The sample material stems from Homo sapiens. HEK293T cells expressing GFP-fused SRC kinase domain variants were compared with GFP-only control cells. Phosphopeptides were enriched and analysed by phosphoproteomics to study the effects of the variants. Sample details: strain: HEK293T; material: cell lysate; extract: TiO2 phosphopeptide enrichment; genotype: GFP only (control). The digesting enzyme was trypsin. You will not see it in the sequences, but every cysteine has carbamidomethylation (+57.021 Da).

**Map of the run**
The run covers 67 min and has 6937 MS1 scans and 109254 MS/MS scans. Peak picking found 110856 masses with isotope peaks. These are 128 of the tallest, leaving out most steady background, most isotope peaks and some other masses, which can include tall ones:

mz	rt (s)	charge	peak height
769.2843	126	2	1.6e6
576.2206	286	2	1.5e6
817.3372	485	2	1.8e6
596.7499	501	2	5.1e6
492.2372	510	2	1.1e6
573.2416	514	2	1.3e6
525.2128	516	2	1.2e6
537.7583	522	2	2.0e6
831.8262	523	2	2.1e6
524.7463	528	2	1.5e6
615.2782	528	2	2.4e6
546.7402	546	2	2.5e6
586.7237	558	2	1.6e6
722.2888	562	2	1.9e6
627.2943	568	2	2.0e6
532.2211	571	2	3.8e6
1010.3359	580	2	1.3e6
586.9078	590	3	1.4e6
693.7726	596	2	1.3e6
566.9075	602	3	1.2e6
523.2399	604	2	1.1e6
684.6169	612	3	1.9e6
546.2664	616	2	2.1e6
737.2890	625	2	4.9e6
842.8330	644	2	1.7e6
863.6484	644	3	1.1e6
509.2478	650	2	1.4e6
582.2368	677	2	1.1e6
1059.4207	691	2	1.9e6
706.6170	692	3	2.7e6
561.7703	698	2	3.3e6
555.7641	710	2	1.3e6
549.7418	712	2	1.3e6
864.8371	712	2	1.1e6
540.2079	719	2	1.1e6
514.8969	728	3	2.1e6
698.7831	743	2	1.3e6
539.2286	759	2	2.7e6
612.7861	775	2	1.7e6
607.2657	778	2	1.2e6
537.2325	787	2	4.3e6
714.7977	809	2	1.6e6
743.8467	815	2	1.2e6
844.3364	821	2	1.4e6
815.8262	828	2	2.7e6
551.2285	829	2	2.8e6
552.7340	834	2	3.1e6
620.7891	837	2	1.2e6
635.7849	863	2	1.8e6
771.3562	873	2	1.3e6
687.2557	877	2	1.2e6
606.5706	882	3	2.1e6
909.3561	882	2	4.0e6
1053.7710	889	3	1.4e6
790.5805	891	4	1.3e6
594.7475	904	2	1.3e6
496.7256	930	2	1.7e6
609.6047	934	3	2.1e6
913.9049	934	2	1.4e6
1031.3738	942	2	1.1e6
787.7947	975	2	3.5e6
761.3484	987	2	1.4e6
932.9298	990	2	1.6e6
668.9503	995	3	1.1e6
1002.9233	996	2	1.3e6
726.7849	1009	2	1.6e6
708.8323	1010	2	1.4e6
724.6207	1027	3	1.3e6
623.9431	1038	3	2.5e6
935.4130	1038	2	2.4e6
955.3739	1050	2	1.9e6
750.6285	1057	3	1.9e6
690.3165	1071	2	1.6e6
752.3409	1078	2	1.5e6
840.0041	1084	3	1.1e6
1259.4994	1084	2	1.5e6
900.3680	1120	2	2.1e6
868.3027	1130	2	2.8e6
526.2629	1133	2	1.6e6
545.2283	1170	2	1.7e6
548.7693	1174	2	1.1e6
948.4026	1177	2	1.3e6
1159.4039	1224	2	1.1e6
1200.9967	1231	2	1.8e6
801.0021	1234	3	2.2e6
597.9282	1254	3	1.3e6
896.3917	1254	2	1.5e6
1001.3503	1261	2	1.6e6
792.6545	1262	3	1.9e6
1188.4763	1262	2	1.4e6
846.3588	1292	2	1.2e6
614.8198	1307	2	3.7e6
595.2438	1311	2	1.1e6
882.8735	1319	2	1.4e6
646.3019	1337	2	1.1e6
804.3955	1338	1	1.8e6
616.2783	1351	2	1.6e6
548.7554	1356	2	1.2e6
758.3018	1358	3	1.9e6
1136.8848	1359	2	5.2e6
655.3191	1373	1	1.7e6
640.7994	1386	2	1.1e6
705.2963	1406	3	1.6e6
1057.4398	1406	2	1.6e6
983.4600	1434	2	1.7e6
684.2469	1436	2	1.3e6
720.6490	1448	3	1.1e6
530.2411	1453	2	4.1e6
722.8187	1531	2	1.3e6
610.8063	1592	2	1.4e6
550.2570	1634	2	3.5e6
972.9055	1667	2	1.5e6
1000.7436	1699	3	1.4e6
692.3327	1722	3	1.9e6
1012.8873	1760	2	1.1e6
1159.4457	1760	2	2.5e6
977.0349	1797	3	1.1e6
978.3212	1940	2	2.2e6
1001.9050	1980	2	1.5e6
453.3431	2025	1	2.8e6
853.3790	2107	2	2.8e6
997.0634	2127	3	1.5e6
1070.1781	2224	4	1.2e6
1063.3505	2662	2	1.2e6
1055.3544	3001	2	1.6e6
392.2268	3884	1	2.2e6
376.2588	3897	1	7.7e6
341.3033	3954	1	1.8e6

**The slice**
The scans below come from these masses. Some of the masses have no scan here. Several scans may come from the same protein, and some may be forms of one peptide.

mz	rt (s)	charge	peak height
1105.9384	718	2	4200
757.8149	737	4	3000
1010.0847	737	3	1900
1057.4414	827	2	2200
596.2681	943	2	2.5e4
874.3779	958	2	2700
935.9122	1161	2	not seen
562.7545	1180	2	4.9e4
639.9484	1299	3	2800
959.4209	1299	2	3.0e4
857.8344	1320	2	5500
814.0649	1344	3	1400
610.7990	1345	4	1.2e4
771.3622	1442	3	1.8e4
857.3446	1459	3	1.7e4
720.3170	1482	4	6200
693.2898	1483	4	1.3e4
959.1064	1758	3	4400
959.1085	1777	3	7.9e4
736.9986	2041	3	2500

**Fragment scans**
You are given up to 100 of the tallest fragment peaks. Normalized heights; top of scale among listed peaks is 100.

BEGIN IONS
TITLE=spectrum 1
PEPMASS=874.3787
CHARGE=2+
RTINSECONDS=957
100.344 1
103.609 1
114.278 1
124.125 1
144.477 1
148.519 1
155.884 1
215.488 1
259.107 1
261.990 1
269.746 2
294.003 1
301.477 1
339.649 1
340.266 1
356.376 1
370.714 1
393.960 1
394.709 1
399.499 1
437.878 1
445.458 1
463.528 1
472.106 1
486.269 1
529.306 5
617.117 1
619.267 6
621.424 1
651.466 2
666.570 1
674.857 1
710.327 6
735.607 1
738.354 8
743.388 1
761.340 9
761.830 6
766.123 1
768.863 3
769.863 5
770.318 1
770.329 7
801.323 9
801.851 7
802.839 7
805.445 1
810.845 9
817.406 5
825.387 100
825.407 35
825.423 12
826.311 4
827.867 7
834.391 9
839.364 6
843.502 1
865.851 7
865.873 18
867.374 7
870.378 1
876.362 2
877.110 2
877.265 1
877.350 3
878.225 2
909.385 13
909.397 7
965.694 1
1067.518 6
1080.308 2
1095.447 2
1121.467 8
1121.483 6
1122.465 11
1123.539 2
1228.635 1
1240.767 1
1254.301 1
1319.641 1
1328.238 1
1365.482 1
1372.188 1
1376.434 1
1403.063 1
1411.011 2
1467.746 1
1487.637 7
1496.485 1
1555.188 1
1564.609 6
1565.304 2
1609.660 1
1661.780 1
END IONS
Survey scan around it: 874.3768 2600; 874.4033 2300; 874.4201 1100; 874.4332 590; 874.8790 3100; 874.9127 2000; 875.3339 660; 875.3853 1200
Rank 1: NYCSLRDET[+79.9663]PERK
Conf.: 0.90
Runners-up: -
Ion assignments:
  529.306 y4
  710.327 y5
  839.364 y6
  909.385 b7
  801.323 b12 2+
  1121.467 b9-H3PO4
  825.387 p-H3PO4 2+

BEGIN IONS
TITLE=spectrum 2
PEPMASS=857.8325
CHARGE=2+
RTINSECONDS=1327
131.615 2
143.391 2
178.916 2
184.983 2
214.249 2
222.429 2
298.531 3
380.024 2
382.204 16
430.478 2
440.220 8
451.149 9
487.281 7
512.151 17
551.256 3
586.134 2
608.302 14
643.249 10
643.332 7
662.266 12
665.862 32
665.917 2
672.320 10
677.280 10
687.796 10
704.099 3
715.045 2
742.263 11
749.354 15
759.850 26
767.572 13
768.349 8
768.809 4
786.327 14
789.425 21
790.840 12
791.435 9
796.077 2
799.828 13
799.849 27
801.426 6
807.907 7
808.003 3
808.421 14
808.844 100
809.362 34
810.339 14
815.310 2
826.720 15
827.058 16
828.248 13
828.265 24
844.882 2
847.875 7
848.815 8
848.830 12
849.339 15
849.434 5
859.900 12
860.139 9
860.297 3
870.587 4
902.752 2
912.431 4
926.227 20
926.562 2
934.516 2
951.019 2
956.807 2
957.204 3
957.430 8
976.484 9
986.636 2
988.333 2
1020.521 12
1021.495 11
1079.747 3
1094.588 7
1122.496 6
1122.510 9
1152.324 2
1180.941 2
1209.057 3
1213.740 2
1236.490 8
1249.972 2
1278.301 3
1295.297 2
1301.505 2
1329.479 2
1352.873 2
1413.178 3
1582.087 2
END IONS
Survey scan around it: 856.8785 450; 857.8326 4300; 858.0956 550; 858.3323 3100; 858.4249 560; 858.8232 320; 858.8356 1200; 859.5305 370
Rank 1: SGSCSS[+79.9663]LS[+79.9663]PPRYEK
Conf.: 0.25
Runners-up: S[+79.9663]GSCSSLS[+79.9663]PPRYEK (prob. 0.20); SGSCS[+79.9663]SLS[+79.9663]PPRYEK (prob. 0.05)
These differ only in where the modification sits.
Ion assignments (top candidate):
  789.425 y6
  1236.490 y9
  662.266 y10 2+
  926.227 b8
  828.265 b8-H3PO4
  808.844 p-H3PO4 2+
  848.830 p-H2O 2+
  849.339 p-H2O 2+ isotope

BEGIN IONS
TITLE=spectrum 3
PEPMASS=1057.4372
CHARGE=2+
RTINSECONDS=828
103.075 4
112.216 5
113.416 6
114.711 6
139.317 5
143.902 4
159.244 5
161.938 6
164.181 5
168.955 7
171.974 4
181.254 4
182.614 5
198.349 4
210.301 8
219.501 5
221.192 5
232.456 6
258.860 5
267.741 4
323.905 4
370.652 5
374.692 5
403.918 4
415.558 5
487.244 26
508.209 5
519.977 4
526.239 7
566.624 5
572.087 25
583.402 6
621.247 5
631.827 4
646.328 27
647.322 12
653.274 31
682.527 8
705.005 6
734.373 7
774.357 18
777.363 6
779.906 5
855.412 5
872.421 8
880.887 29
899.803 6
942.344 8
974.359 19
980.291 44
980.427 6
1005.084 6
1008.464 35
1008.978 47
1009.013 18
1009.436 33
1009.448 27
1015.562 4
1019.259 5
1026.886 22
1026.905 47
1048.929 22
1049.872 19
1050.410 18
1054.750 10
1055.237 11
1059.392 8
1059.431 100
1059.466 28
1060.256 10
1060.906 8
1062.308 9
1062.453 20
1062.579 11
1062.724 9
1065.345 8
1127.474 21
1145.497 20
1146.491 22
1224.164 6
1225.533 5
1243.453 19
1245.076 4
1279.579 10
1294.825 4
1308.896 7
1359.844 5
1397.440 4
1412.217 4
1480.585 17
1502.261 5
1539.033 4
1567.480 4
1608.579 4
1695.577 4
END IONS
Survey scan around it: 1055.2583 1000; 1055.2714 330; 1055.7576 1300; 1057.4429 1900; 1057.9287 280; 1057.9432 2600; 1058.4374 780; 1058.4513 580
Rank 1: [-17.0265]-QEDTENHPKT[+79.9663]PESAPENK
Conf.: 0.55
Runners-up: -
Ion assignments:
  487.244 y4
  774.357 y7
  1062.453 b9
  1243.453 b10
  1145.497 b10-H3PO4
  1008.464 p-H3PO4 2+
  1048.929 p-NH3 2+
  1146.491 b10-H3PO4 isotope

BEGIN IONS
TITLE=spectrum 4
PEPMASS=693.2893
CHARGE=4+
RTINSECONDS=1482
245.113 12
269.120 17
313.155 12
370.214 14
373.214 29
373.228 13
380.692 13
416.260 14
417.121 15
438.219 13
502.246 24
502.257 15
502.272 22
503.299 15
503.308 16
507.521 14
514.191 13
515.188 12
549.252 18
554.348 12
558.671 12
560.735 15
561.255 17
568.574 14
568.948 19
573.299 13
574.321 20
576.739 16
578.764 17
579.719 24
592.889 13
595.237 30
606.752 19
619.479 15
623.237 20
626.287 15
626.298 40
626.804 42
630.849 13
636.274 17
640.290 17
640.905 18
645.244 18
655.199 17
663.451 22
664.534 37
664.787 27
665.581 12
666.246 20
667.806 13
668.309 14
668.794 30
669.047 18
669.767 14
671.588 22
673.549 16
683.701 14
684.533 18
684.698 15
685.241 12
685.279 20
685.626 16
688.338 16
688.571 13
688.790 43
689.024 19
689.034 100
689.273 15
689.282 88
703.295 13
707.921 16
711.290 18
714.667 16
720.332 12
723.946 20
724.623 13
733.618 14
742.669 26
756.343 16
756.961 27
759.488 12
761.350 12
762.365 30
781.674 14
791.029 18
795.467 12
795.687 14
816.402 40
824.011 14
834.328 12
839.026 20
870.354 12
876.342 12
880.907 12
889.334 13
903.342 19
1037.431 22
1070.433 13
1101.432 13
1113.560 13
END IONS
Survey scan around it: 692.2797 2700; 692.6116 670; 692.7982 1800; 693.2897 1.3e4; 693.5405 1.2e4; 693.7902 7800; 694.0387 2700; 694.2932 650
Rank 1: WDET[+79.9663]PKTERDT[+79.9663]PGHGSGWAETPR
Conf.: 0.75
Runners-up: WDET[+79.9663]PKT[+79.9663]ERDTPGHGSGWAETPR (prob. 0.05); WDETPKT[+79.9663]ERDT[+79.9663]PGHGSGWAETPR (prob. 0.05)
These differ only in where the modification sits.
Ion assignments (top candidate):
  373.214 y3
  502.257 y4
  573.299 y5
  816.402 y7
  549.252 y10 2+
  626.298 y12 2+
  568.574 y15 3+
  720.332 y19 3+
  669.767 b10 2+
  623.237 b15 3+
  756.961 b19 3+
  667.806 y13-H3PO4 2+
  514.191 b4-H3PO4
  711.290 b11-H3PO4 2+
  668.794 p-H3PO4 4+
  688.790 p-H2O 4+
  689.034 p-NH3 4+
  626.804 y12 2+ isotope
  668.309 y13-H3PO4 2+ isotope
  669.047 p-H3PO4 4+ isotope
  689.282 p-NH3 4+ isotope

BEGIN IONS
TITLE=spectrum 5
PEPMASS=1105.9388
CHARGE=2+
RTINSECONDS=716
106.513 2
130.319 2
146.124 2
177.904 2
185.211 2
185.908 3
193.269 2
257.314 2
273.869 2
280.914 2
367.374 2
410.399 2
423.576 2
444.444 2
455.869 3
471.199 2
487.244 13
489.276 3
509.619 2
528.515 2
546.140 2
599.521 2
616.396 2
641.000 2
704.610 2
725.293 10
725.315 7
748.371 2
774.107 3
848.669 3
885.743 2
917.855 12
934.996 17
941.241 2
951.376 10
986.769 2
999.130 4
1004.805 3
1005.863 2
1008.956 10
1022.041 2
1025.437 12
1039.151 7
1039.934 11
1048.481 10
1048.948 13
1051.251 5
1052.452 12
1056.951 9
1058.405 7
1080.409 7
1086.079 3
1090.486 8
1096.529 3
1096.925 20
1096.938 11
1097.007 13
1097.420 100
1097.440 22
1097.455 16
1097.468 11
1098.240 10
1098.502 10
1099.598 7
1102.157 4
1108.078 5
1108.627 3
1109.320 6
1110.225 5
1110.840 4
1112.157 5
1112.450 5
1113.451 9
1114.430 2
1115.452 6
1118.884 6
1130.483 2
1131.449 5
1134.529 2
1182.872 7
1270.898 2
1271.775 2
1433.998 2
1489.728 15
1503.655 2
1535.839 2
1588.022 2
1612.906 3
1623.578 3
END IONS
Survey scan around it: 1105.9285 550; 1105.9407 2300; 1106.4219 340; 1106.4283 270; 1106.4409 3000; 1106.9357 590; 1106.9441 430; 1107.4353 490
Rank 1: QEDTENHPKT[+79.9663]PES[+79.9663]APENK
Conf.: 0.50
Runners-up: QEDT[+79.9663]ENHPKTPES[+79.9663]APENK (prob. 0.10)
These differ only in where the modification sits.
Ion assignments (top candidate):
  487.244 y4
  725.293 y6
  951.376 b8
  1056.951 p-H3PO4 2+
  1096.925 p-H2O 2+
  1097.420 p-NH3 2+

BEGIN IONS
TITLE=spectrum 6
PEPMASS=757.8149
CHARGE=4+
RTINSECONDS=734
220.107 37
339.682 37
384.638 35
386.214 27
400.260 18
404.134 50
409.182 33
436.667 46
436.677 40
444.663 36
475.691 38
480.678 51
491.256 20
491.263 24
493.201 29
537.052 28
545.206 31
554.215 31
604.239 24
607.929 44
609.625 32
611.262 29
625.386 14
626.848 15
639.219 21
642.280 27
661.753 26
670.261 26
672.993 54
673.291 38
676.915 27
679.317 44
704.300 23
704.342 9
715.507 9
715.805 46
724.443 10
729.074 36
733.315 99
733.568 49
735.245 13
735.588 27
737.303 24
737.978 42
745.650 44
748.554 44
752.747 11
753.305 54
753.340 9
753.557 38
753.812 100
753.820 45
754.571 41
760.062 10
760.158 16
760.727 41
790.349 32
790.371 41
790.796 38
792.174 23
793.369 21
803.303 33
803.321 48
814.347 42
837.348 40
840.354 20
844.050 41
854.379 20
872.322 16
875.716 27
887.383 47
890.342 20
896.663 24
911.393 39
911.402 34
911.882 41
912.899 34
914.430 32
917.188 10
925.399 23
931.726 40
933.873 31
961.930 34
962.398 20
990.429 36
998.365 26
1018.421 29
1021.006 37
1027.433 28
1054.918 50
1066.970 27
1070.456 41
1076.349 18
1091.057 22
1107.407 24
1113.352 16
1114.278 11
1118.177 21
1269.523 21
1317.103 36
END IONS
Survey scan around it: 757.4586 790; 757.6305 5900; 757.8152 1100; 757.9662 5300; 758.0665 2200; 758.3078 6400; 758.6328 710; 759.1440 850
Rank 1: VHS[+79.9663]PSSQSSETDQENEREQS[+79.9663]PEKPR
Conf.: 0.85
Runners-up: -
Ion assignments:
  400.260 y3
  793.369 y6
  911.393 y14 2+
  607.929 y14 3+
  961.930 y15 2+
  814.347 y20 3+
  875.716 y22 3+
  404.134 b3
  803.303 b7
  890.342 b8
  604.239 b11 2+
  661.753 b12 2+
  872.322 b8-H2O
  436.667 b8-H2O 2+
  480.678 b9-NH3 2+
  545.206 b10-NH3 2+
  733.315 p-H3PO4 4+
  753.305 p-H2O 4+
  753.557 p-NH3 4+
  733.568 p-H3PO4 4+ isotope
  753.812 p-NH3 4+ isotope

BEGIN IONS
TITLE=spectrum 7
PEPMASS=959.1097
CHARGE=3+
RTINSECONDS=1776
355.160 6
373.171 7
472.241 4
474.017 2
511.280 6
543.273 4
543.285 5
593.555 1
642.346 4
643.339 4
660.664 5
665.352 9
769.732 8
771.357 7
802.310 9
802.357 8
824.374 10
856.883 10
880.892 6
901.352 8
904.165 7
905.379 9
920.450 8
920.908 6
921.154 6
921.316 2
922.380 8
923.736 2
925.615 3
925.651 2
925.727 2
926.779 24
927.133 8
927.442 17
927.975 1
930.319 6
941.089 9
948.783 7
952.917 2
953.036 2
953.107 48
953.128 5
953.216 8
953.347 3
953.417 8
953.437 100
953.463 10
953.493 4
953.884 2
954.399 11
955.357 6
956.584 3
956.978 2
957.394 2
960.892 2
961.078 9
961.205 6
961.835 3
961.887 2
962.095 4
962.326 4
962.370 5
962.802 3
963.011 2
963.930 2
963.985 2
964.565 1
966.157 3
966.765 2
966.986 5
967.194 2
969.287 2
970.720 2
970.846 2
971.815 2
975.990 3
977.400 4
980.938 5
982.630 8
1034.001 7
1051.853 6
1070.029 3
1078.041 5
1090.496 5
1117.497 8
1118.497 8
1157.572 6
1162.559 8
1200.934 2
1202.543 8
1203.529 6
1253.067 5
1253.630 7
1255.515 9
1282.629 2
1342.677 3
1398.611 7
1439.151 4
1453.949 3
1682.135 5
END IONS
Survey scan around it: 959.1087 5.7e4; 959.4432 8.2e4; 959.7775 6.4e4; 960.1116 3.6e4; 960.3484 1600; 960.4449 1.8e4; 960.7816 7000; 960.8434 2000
Rank 1: ESGVVAVS[+79.9663]PEKSES[+79.9663]PQKEDGLSSQLK
Conf.: 0.70
Runners-up: ESGVVAVS[+79.9663]PEKS[+79.9663]ESPQKEDGLSSQLK (prob. 0.15)
These differ only in where the modification sits.
Ion assignments (top candidate):
  665.352 y12 2+
  856.883 y15 2+
  1034.001 y18 2+
  1117.497 y19 2+
  1202.543 y21 2+
  373.171 b4
  472.241 b5
  543.273 b6
  642.346 b7
  355.160 b4-H2O
  953.107 p-H2O 3+
  953.437 p-NH3 3+

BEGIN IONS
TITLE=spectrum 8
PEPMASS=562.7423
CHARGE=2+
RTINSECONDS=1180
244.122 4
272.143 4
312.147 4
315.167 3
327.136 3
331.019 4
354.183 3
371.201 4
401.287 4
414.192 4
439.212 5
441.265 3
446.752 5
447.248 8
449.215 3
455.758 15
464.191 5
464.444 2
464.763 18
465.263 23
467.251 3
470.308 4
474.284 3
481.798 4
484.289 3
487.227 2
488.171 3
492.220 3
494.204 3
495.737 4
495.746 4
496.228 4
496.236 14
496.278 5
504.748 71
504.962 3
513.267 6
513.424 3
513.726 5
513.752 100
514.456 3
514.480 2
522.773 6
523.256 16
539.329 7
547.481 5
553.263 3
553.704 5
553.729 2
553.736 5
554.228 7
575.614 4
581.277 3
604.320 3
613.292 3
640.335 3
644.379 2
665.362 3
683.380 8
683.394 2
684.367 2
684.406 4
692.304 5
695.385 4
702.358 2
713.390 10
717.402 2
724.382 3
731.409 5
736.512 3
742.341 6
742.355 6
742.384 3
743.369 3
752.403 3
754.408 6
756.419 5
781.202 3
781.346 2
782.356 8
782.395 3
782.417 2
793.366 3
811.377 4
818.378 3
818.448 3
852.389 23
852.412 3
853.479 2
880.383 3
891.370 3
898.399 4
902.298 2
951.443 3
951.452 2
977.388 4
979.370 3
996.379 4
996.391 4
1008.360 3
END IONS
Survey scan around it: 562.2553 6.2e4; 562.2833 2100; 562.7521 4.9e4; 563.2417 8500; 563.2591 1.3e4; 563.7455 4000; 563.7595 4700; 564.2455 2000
Rank 1: KS[+79.9663]SSSS[+79.9663]LLR
Conf.: 0.65
Runners-up: KS[+79.9663]SSS[+79.9663]SLLR (prob. 0.15); KS[+79.9663]SS[+79.9663]SSLLR (prob. 0.05); KSS[+79.9663]SSS[+79.9663]LLR (prob. 0.05)
These differ only in where the modification sits.
Ion assignments (top candidate):
  401.287 y3
  742.355 y6
  996.379 y8
  470.308 y4-H3PO4
  644.379 y6-H3PO4
  731.409 y7-H3PO4
  811.377 y7-H2O
  898.399 y8-H3PO4
  979.370 y8-NH3
  852.389 b8-H3PO4
  513.752 p-H3PO4 2+
  553.736 p-H2O 2+
  554.228 p-NH3 2+

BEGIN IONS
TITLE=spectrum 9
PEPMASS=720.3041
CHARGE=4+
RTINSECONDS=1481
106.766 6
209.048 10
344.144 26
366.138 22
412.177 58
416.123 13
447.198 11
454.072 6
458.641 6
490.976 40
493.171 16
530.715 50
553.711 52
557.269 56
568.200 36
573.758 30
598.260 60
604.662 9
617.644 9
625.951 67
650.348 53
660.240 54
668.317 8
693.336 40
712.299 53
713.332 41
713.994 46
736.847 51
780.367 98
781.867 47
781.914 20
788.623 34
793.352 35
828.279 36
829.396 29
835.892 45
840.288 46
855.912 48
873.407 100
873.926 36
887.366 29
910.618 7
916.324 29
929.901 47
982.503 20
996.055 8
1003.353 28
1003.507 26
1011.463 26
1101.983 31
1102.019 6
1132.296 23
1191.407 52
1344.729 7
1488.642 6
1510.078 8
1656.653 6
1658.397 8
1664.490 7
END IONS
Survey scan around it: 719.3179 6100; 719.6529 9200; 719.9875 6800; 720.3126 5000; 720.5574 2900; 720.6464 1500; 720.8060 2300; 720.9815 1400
Rank 1: SSPHSTY[+79.9663]YMGQSSSGGSIHSNLEQEK
Conf.: 0.50
Runners-up: -
Ion assignments:
  693.336 y13 2+
  736.847 y14 2+
  780.367 y15 2+
  625.951 y18 3+
  840.288 b7
  1003.353 b8
  1191.407 b10
  660.240 b11 2+
  829.396 y7-H2O
  835.892 y16-NH3 2+
  929.901 y18-NH3 2+
  493.171 b8-H2O 2+

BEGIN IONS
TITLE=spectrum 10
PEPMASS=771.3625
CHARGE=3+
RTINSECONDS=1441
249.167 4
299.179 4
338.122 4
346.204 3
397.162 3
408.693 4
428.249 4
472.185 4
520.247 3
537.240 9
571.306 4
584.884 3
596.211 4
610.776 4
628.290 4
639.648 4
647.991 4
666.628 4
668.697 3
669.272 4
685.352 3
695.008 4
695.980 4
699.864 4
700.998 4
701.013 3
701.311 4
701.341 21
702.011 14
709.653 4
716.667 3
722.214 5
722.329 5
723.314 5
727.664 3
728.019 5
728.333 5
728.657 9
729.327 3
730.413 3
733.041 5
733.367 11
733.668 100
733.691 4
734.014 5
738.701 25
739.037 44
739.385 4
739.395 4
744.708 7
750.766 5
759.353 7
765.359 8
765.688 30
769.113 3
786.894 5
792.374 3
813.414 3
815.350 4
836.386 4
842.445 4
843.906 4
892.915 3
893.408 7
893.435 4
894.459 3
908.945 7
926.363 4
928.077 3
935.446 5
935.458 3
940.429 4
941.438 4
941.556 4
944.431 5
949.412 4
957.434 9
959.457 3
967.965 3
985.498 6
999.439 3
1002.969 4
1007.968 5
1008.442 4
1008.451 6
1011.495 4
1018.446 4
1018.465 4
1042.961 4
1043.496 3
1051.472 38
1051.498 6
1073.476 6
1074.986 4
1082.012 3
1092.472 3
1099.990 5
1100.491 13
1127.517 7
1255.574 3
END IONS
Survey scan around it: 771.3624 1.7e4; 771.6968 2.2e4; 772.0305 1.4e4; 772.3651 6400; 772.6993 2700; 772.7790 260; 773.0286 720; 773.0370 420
Rank 1: IPSTENSSQEISVEERT[+79.9663]PTK
Conf.: 0.80
Runners-up: IPSTENSSQEISVEERTPT[+79.9663]K (prob. 0.15)
These differ only in where the modification sits.
Ion assignments (top candidate):
  940.429 y7
  520.247 y8 2+
  792.374 y13 2+
  892.915 y15 2+
  957.434 y16 2+
  1007.968 y17 2+
  1051.472 y18 2+
  1099.990 y19 2+
  733.668 y19 3+
  729.327 b7
  944.431 b9
  1073.476 b10
  428.249 y4-H3PO4
  842.445 y7-H3PO4
  571.306 y10-H3PO4 2+
  699.864 y12-H3PO4 2+
  786.894 y14-H3PO4 2+
  843.906 y15-H3PO4 2+
  999.439 y17-NH3 2+
  1042.961 y18-NH3 2+
  1255.574 b12-H2O
  935.446 b17-H3PO4 2+
  1074.986 b19-NH3 2+
  738.701 p-H3PO4 3+
  765.359 p-H2O 3+
  765.688 p-NH3 3+
  596.211 int EERT[+79.9663]
  739.037 p-H3PO4 3+ isotope
  941.438 y7 isotope
  1100.491 y19 2+ isotope

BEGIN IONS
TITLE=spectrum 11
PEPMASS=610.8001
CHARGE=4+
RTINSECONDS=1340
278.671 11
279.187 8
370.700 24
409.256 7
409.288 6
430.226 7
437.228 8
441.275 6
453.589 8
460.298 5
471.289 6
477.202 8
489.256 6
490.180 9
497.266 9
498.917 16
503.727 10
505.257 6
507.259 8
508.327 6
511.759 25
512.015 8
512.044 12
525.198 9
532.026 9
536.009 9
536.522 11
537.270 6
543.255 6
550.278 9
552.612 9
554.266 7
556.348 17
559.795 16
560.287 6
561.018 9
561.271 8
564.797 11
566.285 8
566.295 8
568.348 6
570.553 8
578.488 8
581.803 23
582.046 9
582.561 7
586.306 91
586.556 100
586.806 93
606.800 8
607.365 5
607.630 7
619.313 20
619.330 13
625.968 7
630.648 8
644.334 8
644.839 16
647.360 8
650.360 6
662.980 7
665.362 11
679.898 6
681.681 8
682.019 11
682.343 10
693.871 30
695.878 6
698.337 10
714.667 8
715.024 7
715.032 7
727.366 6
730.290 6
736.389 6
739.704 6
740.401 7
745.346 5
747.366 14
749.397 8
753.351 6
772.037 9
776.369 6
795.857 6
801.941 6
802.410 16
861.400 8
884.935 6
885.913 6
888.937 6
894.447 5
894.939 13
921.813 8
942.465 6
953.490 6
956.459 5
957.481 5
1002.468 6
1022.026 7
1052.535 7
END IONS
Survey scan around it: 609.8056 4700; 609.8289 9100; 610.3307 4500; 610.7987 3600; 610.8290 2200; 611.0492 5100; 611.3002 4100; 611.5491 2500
Rank 1: SLVHEVGKPPQDVTDDS[+79.9663]PPSKK
Conf.: 0.98
Runners-up: -
Ion assignments:
  556.348 y5
  278.671 y5 2+
  477.202 y8 2+
  795.857 y14 2+
  1002.468 y18 2+
  747.366 y20 3+
  566.295 b5
  665.362 b6
  644.334 b12 2+
  693.871 b13 2+
  441.275 y4-H2O
  740.401 y7-H3PO4
  370.700 y7-H3PO4 2+
  956.459 y9-H3PO4
  698.337 y13-H3PO4 2+
  953.490 y18-H3PO4 2+
  1022.026 y19-H3PO4 2+
  647.360 b6-H2O
  942.465 b18-H3PO4 2+
  586.306 p-H3PO4 4+
  537.270 int PPQDV
  586.556 p-H3PO4 4+ isotope
  586.806 p-H3PO4 4+ 2nd isotope

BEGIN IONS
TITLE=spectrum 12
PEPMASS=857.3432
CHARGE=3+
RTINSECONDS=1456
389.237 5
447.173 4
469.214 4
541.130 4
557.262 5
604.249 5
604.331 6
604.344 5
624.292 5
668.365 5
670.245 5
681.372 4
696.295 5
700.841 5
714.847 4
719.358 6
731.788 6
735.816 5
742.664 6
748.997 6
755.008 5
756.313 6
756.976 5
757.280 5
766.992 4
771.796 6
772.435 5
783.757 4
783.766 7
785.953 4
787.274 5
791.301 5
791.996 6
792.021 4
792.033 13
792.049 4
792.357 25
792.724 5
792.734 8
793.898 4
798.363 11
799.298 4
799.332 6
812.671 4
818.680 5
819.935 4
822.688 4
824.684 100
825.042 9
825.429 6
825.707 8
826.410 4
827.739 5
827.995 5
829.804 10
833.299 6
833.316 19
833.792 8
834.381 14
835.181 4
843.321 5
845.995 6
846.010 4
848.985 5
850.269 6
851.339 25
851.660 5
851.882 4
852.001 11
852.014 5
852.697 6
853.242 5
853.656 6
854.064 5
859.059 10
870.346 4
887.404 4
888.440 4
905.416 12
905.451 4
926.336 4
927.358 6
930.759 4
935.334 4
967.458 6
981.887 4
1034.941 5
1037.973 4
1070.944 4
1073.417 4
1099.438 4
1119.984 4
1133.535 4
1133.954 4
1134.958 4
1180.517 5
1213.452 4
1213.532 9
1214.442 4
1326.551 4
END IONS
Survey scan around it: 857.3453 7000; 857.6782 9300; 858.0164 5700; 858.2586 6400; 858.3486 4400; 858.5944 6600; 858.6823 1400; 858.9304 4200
Rank 1: SSESS[+79.9663]PNHS[+79.9663]LHNEVADDSQLEK
Conf.: 0.30
Runners-up: SSES[+79.9663]S[+79.9663]PNHSLHNEVADDSQLEK (prob. 0.20); SSES[+79.9663]SPNHS[+79.9663]LHNEVADDSQLEK (prob. 0.10); S[+79.9663]SESS[+79.9663]PNHSLHNEVADDSQLEK (prob. 0.10)
These differ only in where the modification sits.
Ion assignments (top candidate):
  389.237 y3
  604.331 y5
  719.358 y6
  834.381 y7
  905.416 y8
  1133.535 y10
  624.292 y11 2+
  1133.954 y19 2+
  783.766 b13 2+
  833.299 b14 2+
  926.336 b16 2+
  887.404 y8-H2O
  824.684 p-H3PO4 3+
  851.339 p-H2O 3+
  851.660 p-NH3 3+
  852.001 p-NH3 3+ isotope

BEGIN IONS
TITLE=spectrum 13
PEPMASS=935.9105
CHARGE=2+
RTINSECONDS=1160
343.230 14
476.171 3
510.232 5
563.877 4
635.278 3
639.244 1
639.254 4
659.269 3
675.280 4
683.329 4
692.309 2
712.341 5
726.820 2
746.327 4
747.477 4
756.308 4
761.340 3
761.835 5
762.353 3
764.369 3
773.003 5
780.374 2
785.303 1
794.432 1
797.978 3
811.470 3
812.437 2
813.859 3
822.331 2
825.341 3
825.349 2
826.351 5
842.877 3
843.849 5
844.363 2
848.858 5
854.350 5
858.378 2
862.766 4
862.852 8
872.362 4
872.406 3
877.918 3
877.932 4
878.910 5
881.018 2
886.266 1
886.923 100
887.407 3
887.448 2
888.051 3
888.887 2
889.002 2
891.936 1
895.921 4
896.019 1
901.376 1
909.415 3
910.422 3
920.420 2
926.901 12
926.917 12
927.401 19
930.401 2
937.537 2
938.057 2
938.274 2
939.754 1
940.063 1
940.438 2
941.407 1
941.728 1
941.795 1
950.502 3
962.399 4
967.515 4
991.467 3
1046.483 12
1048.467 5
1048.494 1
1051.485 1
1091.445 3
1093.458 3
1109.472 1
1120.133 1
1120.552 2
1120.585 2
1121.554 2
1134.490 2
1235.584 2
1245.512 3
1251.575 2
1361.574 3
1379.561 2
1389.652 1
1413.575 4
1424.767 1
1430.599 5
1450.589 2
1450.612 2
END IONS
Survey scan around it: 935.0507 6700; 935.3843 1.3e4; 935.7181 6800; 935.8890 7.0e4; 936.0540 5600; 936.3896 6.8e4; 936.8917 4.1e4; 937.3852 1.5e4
Rank 1: SVYATMGDHENRS[+79.9663]PVK
Conf.: 0.99
Runners-up: -
Ion assignments:
  343.230 y3
  510.232 y4
  780.374 y6
  909.415 y7
  1046.483 y8
  675.280 y11 2+
  1450.612 y12
  761.340 y13 2+
  825.341 b8
  962.399 b9
  1091.445 b10
  1361.574 b12
  862.852 b15 2+
  762.353 y6-H2O
  1120.552 y10-H3PO4
  1251.575 y11-H3PO4
  712.341 y13-H3PO4 2+
  635.278 b6-H2O
  692.309 b7-H2O
  1430.599 b13-H3PO4
  813.859 b15-H3PO4 2+
  854.350 b15-NH3 2+
  886.923 p-H3PO4 2+
  926.901 p-H2O 2+
  927.401 p-NH3 2+
  761.835 y13 2+ isotope
  910.422 y7 isotope
  1121.554 y10-H3PO4 isotope

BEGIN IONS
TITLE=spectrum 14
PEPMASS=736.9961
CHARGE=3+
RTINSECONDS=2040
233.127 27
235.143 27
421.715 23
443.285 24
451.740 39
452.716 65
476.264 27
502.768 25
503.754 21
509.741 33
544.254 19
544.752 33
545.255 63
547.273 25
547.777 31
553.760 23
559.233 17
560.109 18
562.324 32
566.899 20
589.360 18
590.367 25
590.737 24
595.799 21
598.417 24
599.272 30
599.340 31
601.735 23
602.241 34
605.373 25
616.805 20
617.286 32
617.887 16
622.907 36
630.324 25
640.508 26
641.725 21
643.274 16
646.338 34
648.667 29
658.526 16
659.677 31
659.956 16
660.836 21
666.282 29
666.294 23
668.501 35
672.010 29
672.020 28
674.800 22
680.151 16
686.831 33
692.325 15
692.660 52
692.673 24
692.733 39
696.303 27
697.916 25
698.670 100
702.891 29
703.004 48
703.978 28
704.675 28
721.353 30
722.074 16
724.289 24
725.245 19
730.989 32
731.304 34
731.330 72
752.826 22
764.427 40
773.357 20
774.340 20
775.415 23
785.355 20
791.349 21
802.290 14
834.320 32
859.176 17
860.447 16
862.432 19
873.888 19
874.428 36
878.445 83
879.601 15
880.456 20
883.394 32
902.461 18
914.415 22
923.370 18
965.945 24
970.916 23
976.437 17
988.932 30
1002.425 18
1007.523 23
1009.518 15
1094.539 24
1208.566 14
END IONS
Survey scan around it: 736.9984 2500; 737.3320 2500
Rank 1: RT[+79.9663]PS[+79.9663]LSSLNSQDSSIEISK
Conf.: 0.40
Runners-up: RTPS[+79.9663]LS[+79.9663]SLNSQDSSIEISK (prob. 0.20); RT[+79.9663]PSLS[+79.9663]SLNSQDSSIEISK (prob. 0.15); RTPSLS[+79.9663]S[+79.9663]LNSQDSSIEISK (prob. 0.10)
These differ only in where the modification sits.
Ion assignments (top candidate):
  476.264 y4
  589.360 y5
  878.445 y8
  503.754 y9 2+
  547.273 y10 2+
  660.836 y12 2+
  802.290 b6
  1002.425 b8
  602.241 b10 2+
  666.282 b11 2+
  860.447 y8-H2O
  617.286 b5-H3PO4
  791.349 b7-H3PO4
  452.716 b8-H3PO4 2+
  509.741 b9-H3PO4 2+
  674.800 b12-H3PO4 2+
  923.370 b16-NH3 2+
  730.989 p-H2O 3+
  731.330 p-NH3 3+
  547.777 y10 2+ isotope

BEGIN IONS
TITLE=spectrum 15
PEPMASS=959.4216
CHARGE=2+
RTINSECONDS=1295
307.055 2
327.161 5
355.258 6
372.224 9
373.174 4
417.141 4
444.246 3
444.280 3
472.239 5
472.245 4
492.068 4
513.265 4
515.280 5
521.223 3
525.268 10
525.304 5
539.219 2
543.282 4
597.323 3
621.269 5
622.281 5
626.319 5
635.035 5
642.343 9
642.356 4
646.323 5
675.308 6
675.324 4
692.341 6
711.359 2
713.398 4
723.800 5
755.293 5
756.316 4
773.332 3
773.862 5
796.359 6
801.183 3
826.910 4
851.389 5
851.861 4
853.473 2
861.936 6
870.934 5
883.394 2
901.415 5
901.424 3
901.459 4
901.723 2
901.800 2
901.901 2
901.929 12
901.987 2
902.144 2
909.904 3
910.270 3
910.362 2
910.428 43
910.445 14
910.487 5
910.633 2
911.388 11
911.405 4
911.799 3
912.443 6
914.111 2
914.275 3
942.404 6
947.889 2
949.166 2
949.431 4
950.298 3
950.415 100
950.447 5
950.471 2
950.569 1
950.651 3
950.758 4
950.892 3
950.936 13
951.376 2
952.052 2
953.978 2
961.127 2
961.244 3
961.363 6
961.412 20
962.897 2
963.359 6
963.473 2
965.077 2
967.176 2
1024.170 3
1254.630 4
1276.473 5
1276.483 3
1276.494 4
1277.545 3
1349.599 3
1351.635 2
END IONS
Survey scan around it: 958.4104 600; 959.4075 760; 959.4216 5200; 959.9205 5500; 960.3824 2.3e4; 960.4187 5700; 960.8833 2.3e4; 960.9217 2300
Rank 1: ESGVVAVS[+79.9663]PEKSES[+79.9663]PQK
Conf.: 0.90
Runners-up: -
Ion assignments:
  372.224 y3
  539.219 y4
  755.293 y6
  883.394 y7
  1276.483 y10
  723.800 y12 2+
  773.332 y13 2+
  851.389 y15 2+
  373.174 b4
  472.239 b5
  543.282 b6
  642.343 b7
  525.268 b6-H2O
  711.359 b8-H3PO4
  444.246 a5
  515.280 a6
  910.428 p-H3PO4 2+
  950.415 p-H2O 2+
  950.892 p-NH3 2+

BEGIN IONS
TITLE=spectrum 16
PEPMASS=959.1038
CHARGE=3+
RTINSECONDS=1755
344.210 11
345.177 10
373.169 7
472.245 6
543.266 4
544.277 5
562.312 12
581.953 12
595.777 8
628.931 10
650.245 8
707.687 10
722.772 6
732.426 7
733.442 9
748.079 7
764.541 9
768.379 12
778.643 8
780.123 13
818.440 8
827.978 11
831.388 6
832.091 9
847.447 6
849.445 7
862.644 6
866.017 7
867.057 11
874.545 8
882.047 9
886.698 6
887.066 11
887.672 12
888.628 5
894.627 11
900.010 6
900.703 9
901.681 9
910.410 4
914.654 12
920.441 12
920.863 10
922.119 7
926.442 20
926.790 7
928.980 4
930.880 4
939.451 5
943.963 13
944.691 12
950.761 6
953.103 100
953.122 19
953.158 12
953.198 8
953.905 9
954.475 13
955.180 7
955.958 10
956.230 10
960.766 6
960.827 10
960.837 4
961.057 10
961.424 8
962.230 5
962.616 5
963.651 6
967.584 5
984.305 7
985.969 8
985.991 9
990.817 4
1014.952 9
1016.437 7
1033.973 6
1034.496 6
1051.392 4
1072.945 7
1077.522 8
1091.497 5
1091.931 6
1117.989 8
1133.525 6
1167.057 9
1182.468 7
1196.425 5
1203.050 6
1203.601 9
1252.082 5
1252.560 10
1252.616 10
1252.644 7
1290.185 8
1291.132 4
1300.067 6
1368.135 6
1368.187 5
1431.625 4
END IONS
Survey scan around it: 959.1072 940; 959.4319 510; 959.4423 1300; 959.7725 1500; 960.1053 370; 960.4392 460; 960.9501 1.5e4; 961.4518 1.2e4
Relative to scan 15, this peptide measures about 957.46 Da heavier. Shared peaks include that scan's b4 and b5. Shifted by that mass, divided by the ion's charge: scan 15's y13 2+ to 1252.082 (y22 2+ here).
Rank 1: ESGVVAVS[+79.9663]PEKSES[+79.9663]PQKEDGLSSQLK
Conf.: 0.65
Runners-up: ESGVVAVS[+79.9663]PEKS[+79.9663]ESPQKEDGLSSQLK (prob. 0.15); ESGVVAVSPEKS[+79.9663]ES[+79.9663]PQKEDGLSSQLK (prob. 0.10)
These differ only in where the modification sits.
Ion assignments (top candidate):
  562.312 y5
  732.426 y7
  847.447 y8
  1033.973 y18 2+
  1252.082 y22 2+
  373.169 b4
  472.245 b5
  1014.952 b18 2+
  544.277 y10-NH3 2+
  1252.616 y23-H3PO4 2+
  1091.931 b20-H2O 2+
  1300.067 b24-NH3 2+
  345.177 a4
  926.442 p-H3PO4 3+
  953.103 p-H2O 3+

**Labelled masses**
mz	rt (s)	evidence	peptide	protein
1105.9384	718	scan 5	QEDTENHPKT[+79.9663]PES[+79.9663]APENK (only a guess)	SPEN, if the peptide is right
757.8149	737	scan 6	VHS[+79.9663]PSSQSSETDQENEREQS[+79.9663]PEKPR	SPEN
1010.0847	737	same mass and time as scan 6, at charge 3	VHS[+79.9663]PSSQSSETDQENEREQS[+79.9663]PEKPR	SPEN
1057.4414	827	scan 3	[-17.0265]-QEDTENHPKT[+79.9663]PESAPENK (uncertain)	SPEN, if the peptide is right
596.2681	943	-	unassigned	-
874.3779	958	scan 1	NYCSLRDET[+79.9663]PERK	SPEN
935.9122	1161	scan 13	SVYATMGDHENRS[+79.9663]PVK	SPEN
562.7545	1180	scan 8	KS[+79.9663]SSSS[+79.9663]LLR (site uncertain)	TMEM237
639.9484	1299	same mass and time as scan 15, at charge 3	ESGVVAVS[+79.9663]PEKSES[+79.9663]PQK	SPEN
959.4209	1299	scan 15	ESGVVAVS[+79.9663]PEKSES[+79.9663]PQK	SPEN
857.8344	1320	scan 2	SGSCSS[+79.9663]LS[+79.9663]PPRYEK (only a guess)	SPEN, if the peptide is right
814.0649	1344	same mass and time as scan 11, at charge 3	SLVHEVGKPPQDVTDDS[+79.9663]PPSKK	SPEN
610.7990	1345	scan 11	SLVHEVGKPPQDVTDDS[+79.9663]PPSKK	SPEN
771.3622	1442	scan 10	IPSTENSSQEISVEERT[+79.9663]PTK (site uncertain)	SPEN
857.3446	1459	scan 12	SSESS[+79.9663]PNHS[+79.9663]LHNEVADDSQLEK (only a guess)	KIDINS220, if the peptide is right
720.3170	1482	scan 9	SSPHSTY[+79.9663]YMGQSSSGGSIHSNLEQEK (uncertain)	KIDINS220, if the peptide is right
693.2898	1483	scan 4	WDET[+79.9663]PKTERDT[+79.9663]PGHGSGWAETPR (site uncertain)	SF3B1
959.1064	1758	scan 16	ESGVVAVS[+79.9663]PEKSES[+79.9663]PQKEDGLSSQLK (site uncertain)	SPEN
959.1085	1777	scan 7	ESGVVAVS[+79.9663]PEKSES[+79.9663]PQKEDGLSSQLK (site uncertain)	SPEN
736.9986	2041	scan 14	RT[+79.9663]PS[+79.9663]LSSLNSQDSSIEISK (site uncertain)	KIDINS220

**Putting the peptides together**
- Scans 1, 6, 7, 10, 11, 13, 15 and 16: 7 peptides of Msx2-interacting protein (SPEN, Q96T58). These scans cover residues 828-852, 1132-1144, 1206-1227, 1906-1921, 2113-2138 and 2405-2424 of its 3664 residues. Scans 2, 3 and 5 may belong here too.